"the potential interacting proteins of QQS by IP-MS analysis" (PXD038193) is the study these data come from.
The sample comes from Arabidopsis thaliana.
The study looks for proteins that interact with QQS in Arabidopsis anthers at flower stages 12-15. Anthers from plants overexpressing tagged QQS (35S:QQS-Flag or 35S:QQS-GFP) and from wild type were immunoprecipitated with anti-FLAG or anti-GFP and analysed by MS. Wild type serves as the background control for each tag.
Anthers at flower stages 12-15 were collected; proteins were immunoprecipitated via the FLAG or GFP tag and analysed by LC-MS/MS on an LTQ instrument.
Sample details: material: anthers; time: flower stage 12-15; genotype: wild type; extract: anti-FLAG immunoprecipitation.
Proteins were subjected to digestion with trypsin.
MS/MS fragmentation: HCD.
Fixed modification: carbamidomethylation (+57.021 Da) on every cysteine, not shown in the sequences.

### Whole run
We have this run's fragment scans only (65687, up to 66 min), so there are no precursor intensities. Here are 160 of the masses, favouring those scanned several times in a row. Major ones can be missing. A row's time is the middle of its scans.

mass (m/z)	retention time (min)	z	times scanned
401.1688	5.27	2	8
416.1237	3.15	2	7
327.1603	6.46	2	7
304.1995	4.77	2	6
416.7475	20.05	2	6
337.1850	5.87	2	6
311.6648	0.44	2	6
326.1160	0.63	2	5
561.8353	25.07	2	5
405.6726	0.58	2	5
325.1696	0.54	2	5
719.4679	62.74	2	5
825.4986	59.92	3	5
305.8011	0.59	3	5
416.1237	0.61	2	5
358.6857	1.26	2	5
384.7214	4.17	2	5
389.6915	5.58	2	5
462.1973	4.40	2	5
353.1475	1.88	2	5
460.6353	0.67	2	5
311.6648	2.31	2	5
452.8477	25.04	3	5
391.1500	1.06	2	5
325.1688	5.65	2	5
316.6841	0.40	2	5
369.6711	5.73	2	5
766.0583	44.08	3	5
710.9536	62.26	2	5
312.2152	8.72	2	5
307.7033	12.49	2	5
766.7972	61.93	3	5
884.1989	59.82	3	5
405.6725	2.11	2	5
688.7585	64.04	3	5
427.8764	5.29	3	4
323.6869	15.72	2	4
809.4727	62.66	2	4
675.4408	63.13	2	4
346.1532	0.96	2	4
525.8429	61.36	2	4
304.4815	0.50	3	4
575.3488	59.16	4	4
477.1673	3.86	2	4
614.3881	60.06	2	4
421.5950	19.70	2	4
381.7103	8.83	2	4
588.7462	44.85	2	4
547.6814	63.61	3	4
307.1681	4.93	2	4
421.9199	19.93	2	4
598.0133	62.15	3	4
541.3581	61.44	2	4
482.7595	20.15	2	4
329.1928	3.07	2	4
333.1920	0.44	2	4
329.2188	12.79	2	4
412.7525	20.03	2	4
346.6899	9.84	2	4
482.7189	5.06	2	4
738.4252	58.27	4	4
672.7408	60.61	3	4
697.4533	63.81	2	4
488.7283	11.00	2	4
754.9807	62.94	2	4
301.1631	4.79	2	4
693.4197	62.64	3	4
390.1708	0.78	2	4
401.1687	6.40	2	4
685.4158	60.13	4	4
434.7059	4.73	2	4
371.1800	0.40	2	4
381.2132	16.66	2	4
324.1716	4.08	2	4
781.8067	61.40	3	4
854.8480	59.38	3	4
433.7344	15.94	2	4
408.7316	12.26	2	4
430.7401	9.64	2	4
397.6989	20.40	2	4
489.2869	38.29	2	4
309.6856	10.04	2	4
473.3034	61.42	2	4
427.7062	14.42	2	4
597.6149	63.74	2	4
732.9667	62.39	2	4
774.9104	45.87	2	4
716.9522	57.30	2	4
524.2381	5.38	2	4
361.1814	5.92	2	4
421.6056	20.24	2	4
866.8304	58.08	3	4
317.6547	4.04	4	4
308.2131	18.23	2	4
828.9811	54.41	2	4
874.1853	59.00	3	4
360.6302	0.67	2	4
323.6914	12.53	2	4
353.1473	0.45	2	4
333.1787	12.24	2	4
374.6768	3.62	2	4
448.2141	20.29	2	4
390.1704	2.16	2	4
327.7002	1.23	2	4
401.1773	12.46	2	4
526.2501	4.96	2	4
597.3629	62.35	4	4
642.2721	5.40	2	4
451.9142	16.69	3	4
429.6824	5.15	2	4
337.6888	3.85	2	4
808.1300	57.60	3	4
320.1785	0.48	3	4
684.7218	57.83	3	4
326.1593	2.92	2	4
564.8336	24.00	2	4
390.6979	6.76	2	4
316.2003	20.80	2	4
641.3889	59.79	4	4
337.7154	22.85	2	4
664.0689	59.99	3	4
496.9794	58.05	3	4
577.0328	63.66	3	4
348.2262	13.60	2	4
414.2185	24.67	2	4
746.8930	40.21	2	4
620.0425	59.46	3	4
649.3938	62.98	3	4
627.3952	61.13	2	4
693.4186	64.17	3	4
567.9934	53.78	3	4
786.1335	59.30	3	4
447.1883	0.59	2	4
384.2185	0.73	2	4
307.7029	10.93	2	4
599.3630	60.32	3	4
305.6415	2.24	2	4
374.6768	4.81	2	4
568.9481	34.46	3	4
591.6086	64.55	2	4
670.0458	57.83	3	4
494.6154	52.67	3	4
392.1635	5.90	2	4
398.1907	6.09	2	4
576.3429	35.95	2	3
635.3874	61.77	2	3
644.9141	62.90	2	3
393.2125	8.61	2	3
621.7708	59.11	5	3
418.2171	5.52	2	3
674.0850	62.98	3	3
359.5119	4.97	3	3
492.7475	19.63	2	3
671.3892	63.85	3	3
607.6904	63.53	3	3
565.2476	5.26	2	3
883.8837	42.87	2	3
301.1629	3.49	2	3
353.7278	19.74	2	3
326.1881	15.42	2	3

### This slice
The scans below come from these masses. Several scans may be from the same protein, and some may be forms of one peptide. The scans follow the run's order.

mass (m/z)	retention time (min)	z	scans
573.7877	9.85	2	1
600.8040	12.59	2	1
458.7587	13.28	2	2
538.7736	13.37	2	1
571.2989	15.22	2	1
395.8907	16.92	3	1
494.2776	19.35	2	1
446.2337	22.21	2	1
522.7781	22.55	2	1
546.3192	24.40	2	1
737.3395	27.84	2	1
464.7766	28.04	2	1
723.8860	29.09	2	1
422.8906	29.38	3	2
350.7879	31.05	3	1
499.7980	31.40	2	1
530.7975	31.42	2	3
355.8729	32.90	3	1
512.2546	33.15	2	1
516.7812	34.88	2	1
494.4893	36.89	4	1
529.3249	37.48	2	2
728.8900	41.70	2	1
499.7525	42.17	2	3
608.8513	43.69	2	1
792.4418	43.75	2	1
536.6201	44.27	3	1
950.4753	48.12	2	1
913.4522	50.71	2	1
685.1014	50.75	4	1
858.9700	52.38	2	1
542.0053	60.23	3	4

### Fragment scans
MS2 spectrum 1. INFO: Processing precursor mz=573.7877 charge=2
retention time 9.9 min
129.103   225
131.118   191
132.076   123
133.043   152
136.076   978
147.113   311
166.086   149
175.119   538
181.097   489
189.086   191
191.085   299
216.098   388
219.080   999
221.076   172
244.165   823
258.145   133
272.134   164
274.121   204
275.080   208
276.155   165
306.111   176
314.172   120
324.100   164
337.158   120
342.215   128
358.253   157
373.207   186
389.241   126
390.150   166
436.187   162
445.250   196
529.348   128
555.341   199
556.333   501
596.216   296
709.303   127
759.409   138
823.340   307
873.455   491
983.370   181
Matched peaks:
  175.119 y1 +R
  445.250 y4 +GVN
  759.409 y7 +SVQ
  873.455 y8 +N
  274.121 b2 +IC
  272.134 y2-NH3
  133.043 C(cam) immonium
Proposed peptides:
1. ICNSVQGVNR, probable, 90%
Source protein: GMP synthase [glutamine-hydrolyzing] (At1g63660, Q9CAD1)
Probable co-eluting peptide: YCNICCEK, 2+, precursor 573.72. Ions: y1 147.113, y2 276.155, b2 324.100, y3 436.187, y4 596.216, y5 709.303, y6 823.340, y7 983.370

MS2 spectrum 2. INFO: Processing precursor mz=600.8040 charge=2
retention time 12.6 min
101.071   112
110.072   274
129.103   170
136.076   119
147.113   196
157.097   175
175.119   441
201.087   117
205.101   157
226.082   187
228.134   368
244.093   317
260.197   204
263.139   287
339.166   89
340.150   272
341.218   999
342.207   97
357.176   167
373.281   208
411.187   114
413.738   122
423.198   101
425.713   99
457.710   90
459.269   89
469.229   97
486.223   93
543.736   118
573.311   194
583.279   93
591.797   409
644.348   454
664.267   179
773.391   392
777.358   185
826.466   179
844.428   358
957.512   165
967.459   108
Matched peaks:
  175.119 y1 +R
  459.269 y4 +ANV
  573.311 y5 +N
  644.348 y6 +A
  773.391 y7 +E
  844.428 y8 +A
  957.512 y9 +L
  244.093 b2 +QD
  357.176 b3 +L
  226.082 b2-H2O
  339.166 b3-H2O
  340.150 b3-NH3
  411.187 b4-NH3
  101.071 a1
  591.797 p-H2O²⁺
  201.087 int. AE
Proposed peptides:
1. QDLAEANANVR, secure, 99%
Source protein: Prefoldin subunit 6 (PFD6, Q2HIK4)

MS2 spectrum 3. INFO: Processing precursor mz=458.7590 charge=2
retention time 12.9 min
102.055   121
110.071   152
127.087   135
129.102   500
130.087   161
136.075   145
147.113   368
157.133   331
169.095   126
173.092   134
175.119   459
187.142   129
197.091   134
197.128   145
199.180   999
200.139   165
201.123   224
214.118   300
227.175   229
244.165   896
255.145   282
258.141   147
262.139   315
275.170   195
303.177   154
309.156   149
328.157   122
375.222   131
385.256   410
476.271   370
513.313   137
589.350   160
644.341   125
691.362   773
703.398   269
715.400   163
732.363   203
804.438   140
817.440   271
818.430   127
Matched peaks:
  147.113 y1 +K
  262.139 y2 +D
  375.222 y3 +I
  476.271 y4 +T
  589.350 y5 +I
  703.398 y6 +N
  817.440 y7 +N
  214.118 b2 +VN
  328.157 b3 +N
  129.102 y1-H2O
  130.087 y1-NH3
  197.091 b2-NH3
Proposed peptides:
1. VNNITIDK, secure, 99%
Source protein: Cyclase-associated protein 1 (CAP1, O65902)

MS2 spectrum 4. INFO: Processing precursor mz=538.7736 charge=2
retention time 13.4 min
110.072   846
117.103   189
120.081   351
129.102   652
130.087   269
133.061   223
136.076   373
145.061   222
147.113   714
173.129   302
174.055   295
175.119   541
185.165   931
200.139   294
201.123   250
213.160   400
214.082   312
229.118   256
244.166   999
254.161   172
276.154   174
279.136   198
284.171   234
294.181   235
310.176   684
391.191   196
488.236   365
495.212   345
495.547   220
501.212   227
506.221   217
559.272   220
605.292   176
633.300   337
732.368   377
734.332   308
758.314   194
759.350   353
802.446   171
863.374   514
Matched peaks:
  147.113 y1 +K
  284.171 y2 +H
  633.300 y5 +DAY
  732.368 y6 +V
  145.061 b2 +GS
  559.272 b6
  129.102 y1-H2O
  130.087 y1-NH3
  214.082 b3-H2O
  110.072 H immonium
  136.076 Y immonium
Proposed peptides:
1. GSSLVDAYHK, secure, 99%
Source protein: Proline iminopeptidase (PIP, P93732)

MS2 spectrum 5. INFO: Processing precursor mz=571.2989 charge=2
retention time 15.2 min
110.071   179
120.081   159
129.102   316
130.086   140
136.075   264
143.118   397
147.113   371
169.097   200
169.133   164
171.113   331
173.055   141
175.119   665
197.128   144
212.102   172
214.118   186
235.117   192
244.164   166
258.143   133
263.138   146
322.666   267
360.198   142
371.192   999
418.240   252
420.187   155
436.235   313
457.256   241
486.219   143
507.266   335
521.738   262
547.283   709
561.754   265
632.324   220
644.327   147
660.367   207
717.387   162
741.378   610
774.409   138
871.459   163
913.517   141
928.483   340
Matched peaks:
  175.119 y1 +R
  418.240 y4 +TAA
  547.283 y5 +E
  660.367 y6 +I
  774.409 y7 +N
  871.459 y8 +P
  436.235 y8²⁺
  928.483 y9 +G
  214.118 b2 +VN
Proposed peptides:
1. VNGPNIETAAR, secure, 99%
Source protein: 25.3 kDa vesicle transport protein SEC22-1 (SEC221, Q94AU2)

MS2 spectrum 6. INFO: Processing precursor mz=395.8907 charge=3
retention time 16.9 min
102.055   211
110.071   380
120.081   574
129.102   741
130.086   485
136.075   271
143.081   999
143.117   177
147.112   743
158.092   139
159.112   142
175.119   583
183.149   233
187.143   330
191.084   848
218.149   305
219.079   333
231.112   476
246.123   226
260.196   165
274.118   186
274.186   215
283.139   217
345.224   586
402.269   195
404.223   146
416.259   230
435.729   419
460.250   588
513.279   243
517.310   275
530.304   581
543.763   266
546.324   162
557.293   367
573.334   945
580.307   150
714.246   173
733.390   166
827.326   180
Matched peaks:
  175.119 y1 +R
  274.186 y2 +V
  345.224 y3 +A
  416.259 y4 +A
  530.304 y5 +N
  557.293 b5
  158.092 y1-NH3
  513.279 y5-NH3
  102.055 E immonium
Proposed peptides:
1. KIEDAVNAAVR, secure, 99%
Source protein: Cytosolic enolase 3 (ENO3, Q9ZW34)

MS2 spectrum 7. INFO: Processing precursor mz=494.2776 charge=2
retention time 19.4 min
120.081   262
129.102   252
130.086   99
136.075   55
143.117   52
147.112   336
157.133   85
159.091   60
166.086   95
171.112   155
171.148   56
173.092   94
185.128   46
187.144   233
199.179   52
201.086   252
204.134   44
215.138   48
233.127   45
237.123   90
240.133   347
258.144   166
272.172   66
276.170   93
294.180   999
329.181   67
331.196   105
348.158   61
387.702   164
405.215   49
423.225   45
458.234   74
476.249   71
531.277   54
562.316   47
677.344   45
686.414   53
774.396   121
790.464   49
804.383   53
Matched peaks:
  147.112 y1 +K
  204.134 y2 +G
  686.414 y6
  129.102 y1-H2O
  130.086 y1-NH3
Proposed peptides:
1. DSVLQIQGK, favoured, 65%
2. something else, outside chance, 35%
Source protein: Cyclase-associated protein 1 (CAP1, O65902), if the peptide is right

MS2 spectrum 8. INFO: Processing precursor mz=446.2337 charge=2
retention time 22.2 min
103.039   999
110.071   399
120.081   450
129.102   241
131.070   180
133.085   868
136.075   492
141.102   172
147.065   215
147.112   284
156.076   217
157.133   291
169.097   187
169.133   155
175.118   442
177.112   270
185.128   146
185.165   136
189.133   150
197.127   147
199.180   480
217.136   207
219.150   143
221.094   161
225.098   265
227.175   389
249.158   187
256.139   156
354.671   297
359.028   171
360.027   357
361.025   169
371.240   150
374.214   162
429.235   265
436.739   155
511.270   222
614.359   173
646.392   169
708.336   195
Matched peaks: nothing assigned
Proposed peptides: no reliable match

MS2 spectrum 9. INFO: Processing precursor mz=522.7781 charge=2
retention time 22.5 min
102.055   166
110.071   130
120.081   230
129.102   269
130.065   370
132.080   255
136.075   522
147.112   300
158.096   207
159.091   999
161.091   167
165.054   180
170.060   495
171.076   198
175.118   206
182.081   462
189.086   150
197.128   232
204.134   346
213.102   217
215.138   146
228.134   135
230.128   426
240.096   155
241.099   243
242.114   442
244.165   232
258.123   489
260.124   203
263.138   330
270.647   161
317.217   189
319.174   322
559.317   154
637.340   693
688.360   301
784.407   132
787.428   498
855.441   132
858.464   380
Matched peaks:
  147.112 y1 +K
  204.134 y2 +G
  317.217 y3 +I
  559.317 y5 +NQ
  688.360 y6 +E
  787.428 y7 +V
  858.464 y8 +A
  258.123 b2 +WA
  129.102 y1-H2O
  230.128 a2
  102.055 E immonium
  159.091 W immonium
Proposed peptides:
1. WAVENQIGK, secure, 99%
Source protein: Cyclase-associated protein 1 (CAP1, O65902)

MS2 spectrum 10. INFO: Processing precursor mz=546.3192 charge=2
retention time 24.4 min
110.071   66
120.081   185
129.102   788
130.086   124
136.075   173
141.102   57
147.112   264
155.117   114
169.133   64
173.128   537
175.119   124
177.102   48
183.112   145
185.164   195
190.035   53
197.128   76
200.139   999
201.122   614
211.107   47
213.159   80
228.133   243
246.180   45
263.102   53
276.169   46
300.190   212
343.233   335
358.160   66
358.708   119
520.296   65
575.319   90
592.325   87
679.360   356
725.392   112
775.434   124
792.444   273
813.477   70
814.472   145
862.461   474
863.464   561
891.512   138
Matched peaks:
  147.112 y1 +K
  592.325 y6
  679.360 y7 +S
  792.444 y8 +I
  891.512 y9 +V
  201.122 b2 +SL
  300.190 b3 +V
  129.102 y1-H2O
  130.086 y1-NH3
  183.112 b2-H2O
  173.128 a2
Proposed peptides:
1. SLVISGTSSLK, probable, 95%
Source protein: GMP synthase [glutamine-hydrolyzing] (At1g63660, Q9CAD1)

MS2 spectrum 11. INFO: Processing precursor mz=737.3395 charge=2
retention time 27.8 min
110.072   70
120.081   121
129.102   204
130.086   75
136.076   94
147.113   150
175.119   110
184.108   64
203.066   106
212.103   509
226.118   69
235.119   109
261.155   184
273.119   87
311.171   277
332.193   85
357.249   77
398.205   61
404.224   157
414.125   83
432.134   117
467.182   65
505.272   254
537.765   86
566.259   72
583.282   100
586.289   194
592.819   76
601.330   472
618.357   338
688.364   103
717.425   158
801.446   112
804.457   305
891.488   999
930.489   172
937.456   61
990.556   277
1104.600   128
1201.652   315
Matched peaks:
  147.113 y1 +K
  261.155 y2 +N
  937.456 y8
  537.765 y9²⁺ +H
  586.289 y10²⁺ +P
  129.102 y1-H2O
  130.086 y1-NH3
  110.072 H immonium
  120.081 F immonium
Proposed peptides:
1. (+42.01)-MEPHEAETFVNK, probable, 90%
Source protein: Proline iminopeptidase (PIP, P93732)

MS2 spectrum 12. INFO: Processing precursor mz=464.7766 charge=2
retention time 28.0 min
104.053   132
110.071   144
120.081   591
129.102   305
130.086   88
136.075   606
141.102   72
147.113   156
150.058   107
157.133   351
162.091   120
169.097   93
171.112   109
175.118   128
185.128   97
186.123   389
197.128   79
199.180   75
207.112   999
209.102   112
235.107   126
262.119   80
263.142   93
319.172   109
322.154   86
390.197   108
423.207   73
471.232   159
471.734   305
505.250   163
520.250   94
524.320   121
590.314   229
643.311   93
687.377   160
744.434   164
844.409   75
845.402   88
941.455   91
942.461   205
Matched peaks:
  175.118 y1 +R
  744.434 y6
  185.128 b2 +AL
  157.133 a2
Proposed peptides:
1. ALEELVVR, uncertain, 40%
2. ALDLGVNVK, outside chance, 5%
3. something else, uncertain, 55%
Source protein: F-box protein FBX14 (FBX14, Q8RWQ8), if the peptide is right
Probable co-eluting peptide: SFNVPTTHWSGR, 3+, precursor 463.56. Ions: b2 235.107, y3 319.172, y4 505.250, y7 844.409, y8 941.455

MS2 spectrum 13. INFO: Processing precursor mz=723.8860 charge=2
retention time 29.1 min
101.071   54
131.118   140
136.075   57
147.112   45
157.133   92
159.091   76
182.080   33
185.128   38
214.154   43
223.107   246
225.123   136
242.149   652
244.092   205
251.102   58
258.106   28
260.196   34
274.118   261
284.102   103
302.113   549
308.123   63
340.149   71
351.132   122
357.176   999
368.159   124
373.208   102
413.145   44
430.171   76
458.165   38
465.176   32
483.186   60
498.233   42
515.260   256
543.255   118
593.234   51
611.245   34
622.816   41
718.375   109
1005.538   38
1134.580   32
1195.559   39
Matched peaks:
  147.112 y1 +K
  260.196 y2 +L
  1005.538 y9
  1134.580 y10 +E
  185.128 b2 +AI
  622.816 y11-H2O²⁺
  157.133 a2
  101.071 Q immonium
Proposed peptides:
1. AIQESSCNALLLK, probable, 90%
Source protein: Cytosolic enolase 3 (ENO3, Q9ZW34)

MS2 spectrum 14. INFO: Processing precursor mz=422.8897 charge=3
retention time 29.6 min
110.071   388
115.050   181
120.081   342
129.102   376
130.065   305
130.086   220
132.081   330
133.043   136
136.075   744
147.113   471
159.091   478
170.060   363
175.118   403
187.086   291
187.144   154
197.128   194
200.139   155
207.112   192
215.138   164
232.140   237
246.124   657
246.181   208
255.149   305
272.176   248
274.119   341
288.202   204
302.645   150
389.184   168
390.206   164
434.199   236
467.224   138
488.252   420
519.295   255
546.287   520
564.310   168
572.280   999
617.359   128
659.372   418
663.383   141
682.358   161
Matched peaks:
  147.113 y1 +K
  246.181 y2 +V
  519.295 y4 +CI
  682.358 y5 +Y
  390.206 y6²⁺ +P
  389.184 b3 +KME
  488.252 b4 +V
  129.102 y1-H2O
  130.086 y1-NH3
  133.043 C(cam) immonium
  136.075 Y immonium
Proposed peptides:
1. KMEVPYCIVK, secure, 99%
Source protein: Large ribosomal subunit protein eL8y (RPL7AB, Q9LZH9) (or a close relative)

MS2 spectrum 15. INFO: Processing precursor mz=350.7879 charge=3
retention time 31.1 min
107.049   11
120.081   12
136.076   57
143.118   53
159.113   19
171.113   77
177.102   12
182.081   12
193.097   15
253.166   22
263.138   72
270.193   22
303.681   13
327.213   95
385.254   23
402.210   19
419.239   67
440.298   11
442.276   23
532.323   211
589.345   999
Matched peaks: nothing assigned
Proposed peptides: no reliable match

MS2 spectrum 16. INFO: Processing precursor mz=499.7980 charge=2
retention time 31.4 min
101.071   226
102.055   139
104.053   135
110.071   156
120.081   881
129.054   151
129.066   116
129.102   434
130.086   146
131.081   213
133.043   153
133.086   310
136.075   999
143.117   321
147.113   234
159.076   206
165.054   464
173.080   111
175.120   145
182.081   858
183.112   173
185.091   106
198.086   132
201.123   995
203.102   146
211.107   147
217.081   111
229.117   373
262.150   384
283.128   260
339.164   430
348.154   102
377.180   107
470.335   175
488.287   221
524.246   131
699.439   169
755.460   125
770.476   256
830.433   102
Matched peaks:
  147.113 y1 +K
  470.335 y4 +PLL
  699.439 y7 +GAT
  770.476 y8 +A
  229.117 b2 +DL
  129.102 y1-H2O
  130.086 y1-NH3
  211.107 b2-H2O
  339.164 b4-H2O
  201.123 a2
Proposed peptides:
1. DLAGATPLLK, probable, 90%
Source protein: GrpE protein homolog 1, mitochondrial (Mge1, Q9FLP3)

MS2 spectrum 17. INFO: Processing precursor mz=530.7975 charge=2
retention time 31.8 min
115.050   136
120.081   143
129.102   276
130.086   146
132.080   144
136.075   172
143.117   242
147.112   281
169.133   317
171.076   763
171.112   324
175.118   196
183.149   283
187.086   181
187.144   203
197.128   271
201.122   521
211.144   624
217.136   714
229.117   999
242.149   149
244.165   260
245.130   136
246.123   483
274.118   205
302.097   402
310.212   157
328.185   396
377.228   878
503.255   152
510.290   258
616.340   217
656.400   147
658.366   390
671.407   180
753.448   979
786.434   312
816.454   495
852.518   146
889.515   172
Matched peaks:
  175.118 y1 +R
  503.255 y4 +AQE
  616.340 y5 +L
  816.454 y7 +SI
  245.130 b2 +MI
  217.136 a2
Proposed peptides:
1. MISILAQER, probable, 90%
Source protein: hypothetical protein (AT9943_LOCUS7923, A0A7G2EEJ6)

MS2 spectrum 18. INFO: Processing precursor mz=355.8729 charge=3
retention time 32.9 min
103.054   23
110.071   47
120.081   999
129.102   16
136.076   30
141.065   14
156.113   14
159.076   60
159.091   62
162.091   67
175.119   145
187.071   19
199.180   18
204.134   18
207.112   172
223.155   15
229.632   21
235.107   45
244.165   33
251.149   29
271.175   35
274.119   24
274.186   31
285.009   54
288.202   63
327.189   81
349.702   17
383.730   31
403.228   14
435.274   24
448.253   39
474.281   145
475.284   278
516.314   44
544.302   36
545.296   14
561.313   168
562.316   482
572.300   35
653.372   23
Matched peaks:
  175.119 y1 +R
  274.186 y2 +V
  403.228 y3 +E
  516.314 y4 +L
  653.372 y5 +H
  327.189 y5²⁺
  383.730 y6²⁺ +L
  187.071 b2 +DA
  159.076 a2
  110.071 H immonium
Proposed peptides:
1. DALLHLEVR, probable, 90%
Source protein: Gamma-glutamylcyclotransferase 2-3 (GGCT2;3, Q84QC1)

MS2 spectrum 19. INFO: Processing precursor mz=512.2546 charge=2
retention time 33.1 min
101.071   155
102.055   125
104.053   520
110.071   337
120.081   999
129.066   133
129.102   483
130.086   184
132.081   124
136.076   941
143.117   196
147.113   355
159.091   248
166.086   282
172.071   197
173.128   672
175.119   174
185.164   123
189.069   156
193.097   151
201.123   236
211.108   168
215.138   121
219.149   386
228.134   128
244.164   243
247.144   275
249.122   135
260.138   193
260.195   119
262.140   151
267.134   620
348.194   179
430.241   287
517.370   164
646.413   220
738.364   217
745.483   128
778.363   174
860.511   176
Matched peaks:
  147.113 y1 +K
  262.140 y2 +D
  129.102 y1-H2O
  130.086 y1-NH3
  778.363 y6-NH3
  211.108 b2-H2O
  102.055 a1
  201.123 a2
  101.071 Q immonium
  136.076 Y immonium
Proposed peptides:
1. (+42.01)-SVQEYLDK, probable, 90%
Source protein: Cytosolic enolase 3 (ENO3, Q9ZW34)

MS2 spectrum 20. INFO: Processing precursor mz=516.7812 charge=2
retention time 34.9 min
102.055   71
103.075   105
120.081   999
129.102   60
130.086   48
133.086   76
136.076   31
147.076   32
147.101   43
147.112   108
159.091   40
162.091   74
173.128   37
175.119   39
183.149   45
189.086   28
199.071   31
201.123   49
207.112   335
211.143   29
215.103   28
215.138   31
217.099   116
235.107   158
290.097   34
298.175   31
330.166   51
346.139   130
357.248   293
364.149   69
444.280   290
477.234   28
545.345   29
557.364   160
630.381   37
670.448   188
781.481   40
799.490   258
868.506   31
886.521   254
Matched peaks:
  147.112 y1 +K
  630.381 y6
  290.097 b3 +SSD
  129.102 y1-H2O
  130.086 y1-NH3
  147.076 a2
Proposed peptides:
1. SSDILAAIDK, uncertain, 55%
2. something else, uncertain, 45%
Source protein: Subtilisin-like protease SBT1.7 (SBT1.7, O65351), if the peptide is right

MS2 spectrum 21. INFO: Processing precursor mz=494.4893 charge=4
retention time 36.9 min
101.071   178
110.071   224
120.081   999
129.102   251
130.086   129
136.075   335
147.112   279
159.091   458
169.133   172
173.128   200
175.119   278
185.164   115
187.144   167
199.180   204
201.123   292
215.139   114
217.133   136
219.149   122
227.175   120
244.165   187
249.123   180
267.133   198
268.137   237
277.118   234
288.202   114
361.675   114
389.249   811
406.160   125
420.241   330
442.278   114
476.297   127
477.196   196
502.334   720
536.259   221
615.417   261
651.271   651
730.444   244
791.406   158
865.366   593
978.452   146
Matched peaks:
  147.112 y1 +K
  536.259 y9²⁺
  277.118 b2 +FE
  406.160 b3 +E
  477.196 b4 +A
  129.102 y1-H2O
  130.086 y1-NH3
  249.123 a2
  101.071 Q immonium
  110.071 H immonium
  120.081 F immonium
  136.075 Y immonium
  159.091 W immonium
Proposed peptides:
1. FEEALQWGSETYHHLK, probable, 90%
Source protein: Cytosolic enolase 3 (ENO3, Q9ZW34)
Probable co-eluting peptide: TRYDDVDLITIR, 3+, precursor 493.93. Ions: y1 175.119, y2 288.202, y3 389.249, y4 502.334, y5 615.417, b5 651.271, y6 730.444, b7 865.366, b8 978.452

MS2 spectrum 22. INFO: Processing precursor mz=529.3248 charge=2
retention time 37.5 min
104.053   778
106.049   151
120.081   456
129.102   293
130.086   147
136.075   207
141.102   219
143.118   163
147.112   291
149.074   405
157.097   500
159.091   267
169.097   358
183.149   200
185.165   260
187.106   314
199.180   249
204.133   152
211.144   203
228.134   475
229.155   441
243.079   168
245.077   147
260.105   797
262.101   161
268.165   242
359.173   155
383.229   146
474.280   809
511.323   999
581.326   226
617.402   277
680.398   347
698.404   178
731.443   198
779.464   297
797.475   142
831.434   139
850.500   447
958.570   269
Matched peaks:
  147.112 y1 +K
  617.402 y5
  731.443 y6 +N
  958.570 y9 +GAV
  157.097 b2 +VG
  228.134 b3 +A
  130.086 y1-NH3
  129.102 a2
  120.081 F immonium
Proposed peptides:
1. VGAVNPILFK, secure, 99%
Source protein: Expansin-B3 (EXPB3, Q9M0I2)

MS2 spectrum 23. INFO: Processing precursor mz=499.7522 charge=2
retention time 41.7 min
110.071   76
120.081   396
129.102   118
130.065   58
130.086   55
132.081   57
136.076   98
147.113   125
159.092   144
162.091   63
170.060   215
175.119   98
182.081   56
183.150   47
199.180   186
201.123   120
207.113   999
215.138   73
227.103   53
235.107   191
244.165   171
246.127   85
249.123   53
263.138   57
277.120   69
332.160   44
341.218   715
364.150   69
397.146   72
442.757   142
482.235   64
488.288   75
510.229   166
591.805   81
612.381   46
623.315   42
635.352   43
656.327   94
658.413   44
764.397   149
Matched peaks: nothing assigned
Proposed peptides: unidentified

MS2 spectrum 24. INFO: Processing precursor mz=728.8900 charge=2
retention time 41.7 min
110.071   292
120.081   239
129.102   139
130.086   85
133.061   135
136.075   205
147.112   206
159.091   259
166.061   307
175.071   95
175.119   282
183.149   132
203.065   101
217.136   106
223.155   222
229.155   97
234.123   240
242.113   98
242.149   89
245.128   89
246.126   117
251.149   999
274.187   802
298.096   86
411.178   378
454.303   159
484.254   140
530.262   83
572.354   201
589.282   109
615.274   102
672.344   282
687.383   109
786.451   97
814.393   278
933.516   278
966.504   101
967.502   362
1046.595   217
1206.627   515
Matched peaks:
  175.119 y1 +R
  572.354 y5
  687.383 y6 +D
  786.451 y7 +V
  933.516 y8 +F
  1046.595 y9 +I
  1206.627 y10 +C
  672.344 y11²⁺ +H
  251.149 b2 +LH
  411.178 b3 +C
  223.155 a2
  298.096 int. HC
  110.071 H immonium
  120.081 F immonium
Proposed peptides:
1. LHCIFVDNGLLR, secure, 99%
Source protein: GMP synthase [glutamine-hydrolyzing] (At1g63660, Q9CAD1)

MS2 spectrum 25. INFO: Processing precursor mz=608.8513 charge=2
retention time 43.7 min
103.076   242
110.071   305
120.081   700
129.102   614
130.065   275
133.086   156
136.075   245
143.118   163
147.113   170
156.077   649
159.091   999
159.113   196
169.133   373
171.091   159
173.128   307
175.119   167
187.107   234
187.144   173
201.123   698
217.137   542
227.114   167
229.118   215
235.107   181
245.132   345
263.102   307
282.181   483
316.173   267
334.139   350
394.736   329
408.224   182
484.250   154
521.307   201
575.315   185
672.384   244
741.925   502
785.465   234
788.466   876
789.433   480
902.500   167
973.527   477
Matched peaks:
  147.113 y1 +K
  408.224 y3 +NF
  521.307 y4 +L
  788.466 y7 +PAV
  394.736 y7²⁺
  201.123 b2 +IS
  129.102 y1-H2O
  282.181 b3-H2O
  173.128 a2
  120.081 F immonium
Proposed peptides:
1. ISVEPAVLNFK, secure, 99%
Source protein: Subtilisin-like protease SBT1.7 (SBT1.7, O65351)

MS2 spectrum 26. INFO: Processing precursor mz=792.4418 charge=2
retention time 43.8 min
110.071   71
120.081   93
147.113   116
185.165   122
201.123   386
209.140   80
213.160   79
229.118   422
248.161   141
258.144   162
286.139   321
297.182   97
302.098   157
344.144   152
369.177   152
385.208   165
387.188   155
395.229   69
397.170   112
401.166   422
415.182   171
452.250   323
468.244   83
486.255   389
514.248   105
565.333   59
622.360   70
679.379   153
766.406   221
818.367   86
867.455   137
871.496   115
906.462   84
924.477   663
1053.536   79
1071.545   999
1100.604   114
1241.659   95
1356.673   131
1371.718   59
Matched peaks:
  871.496 y8
  1100.604 y10 +TQ
  1371.718 y13 +GDV
  213.160 b2 +VL
  385.208 b4 +GD
  185.165 a2
Proposed peptides:
1. VLGDVTQGNALEVLR, probable, 90%
Source protein: GMP synthase [glutamine-hydrolyzing] (At1g63660, Q9CAD1)
Probable co-eluting peptide: VEDGIFGTSGGIGFTK, 2+, precursor 792.90. Ions: y1 147.113, b2 229.118, y2 248.161, b3 344.144, y3 395.229, b4 401.166, y4 452.250, b5 514.248, y5 565.333, y7 679.379, y8 766.406, y9 867.455, y10 924.477, y11 1071.545, y13 1241.659, y14 1356.673

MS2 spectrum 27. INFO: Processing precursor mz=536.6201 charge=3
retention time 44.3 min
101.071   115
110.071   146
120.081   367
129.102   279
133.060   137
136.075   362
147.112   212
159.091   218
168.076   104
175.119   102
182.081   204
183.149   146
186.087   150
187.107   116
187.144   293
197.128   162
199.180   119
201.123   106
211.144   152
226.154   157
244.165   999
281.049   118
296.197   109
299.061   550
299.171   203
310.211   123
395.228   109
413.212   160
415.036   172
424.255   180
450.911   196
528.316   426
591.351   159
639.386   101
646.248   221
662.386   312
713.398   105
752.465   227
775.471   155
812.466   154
Matched peaks:
  147.112 y1 +K
  413.212 y3 +HE
  639.386 y5 +LI
  752.465 y6 +I
  646.248 b5
  129.102 y1-H2O
  110.071 H immonium
Proposed peptides:
1. CELENPIILIHEK, probable, 90%
Source protein: Chaperonin CPN60-like 2, mitochondrial (At3g13860, Q93ZM7)
Probable co-eluting peptide: QGLLATFVPK, 2+, precursor 537.32. Ions: b2 186.087, y2 244.165, b3 299.171, y5 591.351, y6 662.386, y7 775.471

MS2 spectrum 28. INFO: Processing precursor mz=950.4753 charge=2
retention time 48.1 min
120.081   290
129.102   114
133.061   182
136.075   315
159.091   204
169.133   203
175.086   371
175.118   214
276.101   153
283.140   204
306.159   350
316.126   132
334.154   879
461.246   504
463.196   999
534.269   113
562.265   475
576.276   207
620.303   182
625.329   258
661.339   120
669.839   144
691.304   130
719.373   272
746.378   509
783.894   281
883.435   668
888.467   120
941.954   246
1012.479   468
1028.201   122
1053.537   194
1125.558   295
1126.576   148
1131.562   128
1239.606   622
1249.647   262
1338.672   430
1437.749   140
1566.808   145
Matched peaks:
  175.118 y1 +R
  461.246 y4 +QTG
  576.276 y5 +D
  746.378 y7 +GI
  883.435 y8 +H
  1012.479 y9 +E
  1125.558 y10 +L
  1239.606 y11 +N
  620.303 y11²⁺
  1338.672 y12 +V
  669.839 y12²⁺
  1437.749 y13 +V
  719.373 y13²⁺
  783.894 y14²⁺ +E
  334.154 b2 +FW
  463.196 b3 +E
  562.265 b4 +V
  661.339 b5 +V
  888.467 b7 +NL
  306.159 a2
  534.269 a4
  941.954 p-NH3²⁺
  316.126 int. WE
  120.081 F immonium
  159.091 W immonium
Proposed peptides:
1. FWEVVNLEHGIDQTGR, secure, 99%
Source protein: Tubulin beta-7 chain (TUBB7, P29515)

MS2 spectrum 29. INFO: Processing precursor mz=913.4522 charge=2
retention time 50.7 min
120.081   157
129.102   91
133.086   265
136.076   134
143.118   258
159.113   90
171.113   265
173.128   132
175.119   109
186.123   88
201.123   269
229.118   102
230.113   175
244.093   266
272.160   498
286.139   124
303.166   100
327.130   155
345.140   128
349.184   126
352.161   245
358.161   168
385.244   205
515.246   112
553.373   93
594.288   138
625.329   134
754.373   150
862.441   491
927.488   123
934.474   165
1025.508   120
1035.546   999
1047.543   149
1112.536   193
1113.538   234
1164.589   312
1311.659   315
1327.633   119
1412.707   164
Matched peaks:
  175.119 y1 +R
  349.184 y3 +SS
  625.329 y5 +YL
  754.373 y6 +E
  1035.546 y9 +PAI
  1164.589 y10 +E
  1311.659 y11 +F
  1412.707 y12 +T
  171.113 b2 +AV
  286.139 b3 +D
  515.246 b5 +QT
  143.118 a2
  173.128 int. LS-CO
  201.123 int. LS
  230.113 int. QT
  244.093 int. DQ
  327.130 int. DQT-H2O
  345.140 int. DQT
  120.081 F immonium
  136.076 Y immonium
Proposed peptides:
1. AVDQTFEPAIEYLSSR, secure, 99%
Source protein: hypothetical protein (AT9943_LOCUS7923, A0A7G2EEJ6)

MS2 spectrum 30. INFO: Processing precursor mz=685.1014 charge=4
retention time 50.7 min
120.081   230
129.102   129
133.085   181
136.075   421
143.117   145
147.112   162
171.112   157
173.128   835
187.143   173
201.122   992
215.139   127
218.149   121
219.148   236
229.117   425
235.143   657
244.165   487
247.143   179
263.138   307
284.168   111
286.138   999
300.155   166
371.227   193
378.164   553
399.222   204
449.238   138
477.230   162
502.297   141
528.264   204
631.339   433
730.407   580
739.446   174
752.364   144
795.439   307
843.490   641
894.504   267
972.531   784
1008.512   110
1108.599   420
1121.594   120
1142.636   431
Matched peaks:
  147.112 y1 +K
  284.168 y2 +H
  739.446 y7
  201.122 b2 +TV
  129.102 y1-H2O
  173.128 a2
  244.165 a3
Proposed peptides:
1. TVASDEHVICALSGGVDSTVAATLVHK, uncertain, 60%
2. something else, uncertain, 40%
Source protein: GMP synthase [glutamine-hydrolyzing] (At1g63660, Q9CAD1), if the peptide is right
Probable co-eluting peptide: VYDVVYQFIPK, 2+, precursor 685.87. Ions: b2 263.138, b3 378.164, y6 795.439, y7 894.504, y9 1108.599

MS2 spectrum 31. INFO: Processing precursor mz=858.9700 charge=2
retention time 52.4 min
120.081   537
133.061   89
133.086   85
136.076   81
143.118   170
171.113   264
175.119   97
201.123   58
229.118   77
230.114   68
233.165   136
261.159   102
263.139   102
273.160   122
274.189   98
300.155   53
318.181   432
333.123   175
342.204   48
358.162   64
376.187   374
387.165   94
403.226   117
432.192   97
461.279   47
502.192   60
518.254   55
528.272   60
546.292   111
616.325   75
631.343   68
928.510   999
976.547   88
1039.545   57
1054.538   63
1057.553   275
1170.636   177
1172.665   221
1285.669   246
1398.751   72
Matched peaks:
  175.119 y1 +R
  274.189 y2 +V
  403.226 y3 +E
  518.254 y4 +D
  631.343 y5 +I
  928.510 y8 +PTV
  1057.553 y9 +E
  1170.636 y10 +L
  1285.669 y11 +D
  1398.751 y12 +L
  171.113 b2 +AV
  318.181 b3 +F
  546.292 b5 +LD
  1039.545 y9-H2O
  143.118 a2
  201.123 int. TV
  229.118 int. LD
  233.165 int. FL-CO
  261.159 int. FL
  342.204 int. LDL
  358.162 int. DLE
  376.187 int. FLD
  120.081 F immonium
Proposed peptides:
1. AVFLDLEPTVIDEVR isolated at M+1, probable, 90%

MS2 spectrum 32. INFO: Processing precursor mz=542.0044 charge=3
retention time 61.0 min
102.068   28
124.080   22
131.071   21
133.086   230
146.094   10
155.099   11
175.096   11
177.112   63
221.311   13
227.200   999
Matched peaks: nothing assigned
Proposed peptides: not identified

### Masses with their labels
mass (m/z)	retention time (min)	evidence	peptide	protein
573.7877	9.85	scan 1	ICNSVQGVNR	GMP synthase [glutamine-hydrolyzing] (Q9CAD1)
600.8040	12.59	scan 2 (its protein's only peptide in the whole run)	QDLAEANANVR	PFD6 (rests on one peptide)
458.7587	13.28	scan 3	VNNITIDK	CAP1
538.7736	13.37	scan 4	GSSLVDAYHK	PIP
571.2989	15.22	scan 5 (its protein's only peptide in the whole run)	VNGPNIETAAR	SEC221 (rests on one peptide)
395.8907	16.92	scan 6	KIEDAVNAAVR	ENO3
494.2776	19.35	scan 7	DSVLQIQGK (uncertain)	CAP1, if the peptide is right
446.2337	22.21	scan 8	unlabelled	-
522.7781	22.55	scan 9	WAVENQIGK	CAP1
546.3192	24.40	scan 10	SLVISGTSSLK	GMP synthase [glutamine-hydrolyzing] (Q9CAD1)
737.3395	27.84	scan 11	(+42.01)-MEPHEAETFVNK	PIP
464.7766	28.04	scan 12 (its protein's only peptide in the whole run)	ALEELVVR (only a guess)	FBX14, if the peptide is right (rests on one peptide)
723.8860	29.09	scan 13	AIQESSCNALLLK	ENO3
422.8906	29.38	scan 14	KMEVPYCIVK	RPL7AB (or a close relative)
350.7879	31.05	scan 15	unlabelled	-
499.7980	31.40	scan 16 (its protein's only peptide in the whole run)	DLAGATPLLK	Mge1 (rests on one peptide)
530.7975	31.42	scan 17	MISILAQER	hypothetical protein (A0A7G2EEJ6)
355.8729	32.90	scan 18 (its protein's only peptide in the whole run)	DALLHLEVR	GGCT2;3 (rests on one peptide)
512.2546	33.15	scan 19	(+42.01)-SVQEYLDK	ENO3
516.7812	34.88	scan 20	SSDILAAIDK (uncertain)	SBT1.7, if the peptide is right
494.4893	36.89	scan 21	FEEALQWGSETYHHLK	ENO3
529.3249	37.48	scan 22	VGAVNPILFK	EXPB3
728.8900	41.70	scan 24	LHCIFVDNGLLR	GMP synthase [glutamine-hydrolyzing] (Q9CAD1)
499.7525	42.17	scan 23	unlabelled	-
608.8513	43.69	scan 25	ISVEPAVLNFK	SBT1.7
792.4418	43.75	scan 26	VLGDVTQGNALEVLR	GMP synthase [glutamine-hydrolyzing] (Q9CAD1)
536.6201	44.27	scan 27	CELENPIILIHEK	At3g13860
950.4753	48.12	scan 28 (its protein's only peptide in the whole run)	FWEVVNLEHGIDQTGR	TUBB7 (rests on one peptide)
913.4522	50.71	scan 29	AVDQTFEPAIEYLSSR	hypothetical protein (A0A7G2EEJ6)
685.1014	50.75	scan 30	TVASDEHVICALSGGVDSTVAATLVHK (uncertain)	GMP synthase [glutamine-hydrolyzing] (Q9CAD1), if the peptide is right
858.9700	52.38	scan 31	AVFLDLEPTVIDEVR isolated at M+1	-
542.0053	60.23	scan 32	unlabelled	-

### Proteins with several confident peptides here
- Scans 1, 10, 24 and 26: 4 peptides of GMP synthase [glutamine-hydrolyzing] (At1g63660, Q9CAD1). These scans cover residues 35-45, 255-266, 420-434 and 509-518 of its 534 residues. Scan 30 may belong here too.
- Scans 3 and 9: 2 peptides of Cyclase-associated protein 1 (CAP1, O65902). These scans cover residues 327-335 and 365-372 of its 476 residues. Scan 7 may belong here too.
- Scans 4 and 11: 2 peptides of Proline iminopeptidase (PIP, P93732). These scans cover residues 52-63 and 234-243 of its 380 residues.
- Scans 6, 13, 19 and 21: 4 peptides of Cytosolic enolase 3 (ENO3, Q9ZW34). These scans cover residues 2-9, 15-25, 220-235 and 374-386 of its 475 residues.
- Scans 17 and 29: 2 peptides of hypothetical protein (AT9943_LOCUS7923, A0A7G2EEJ6). These scans cover residues 901-909 and 968-983 of its 985 residues.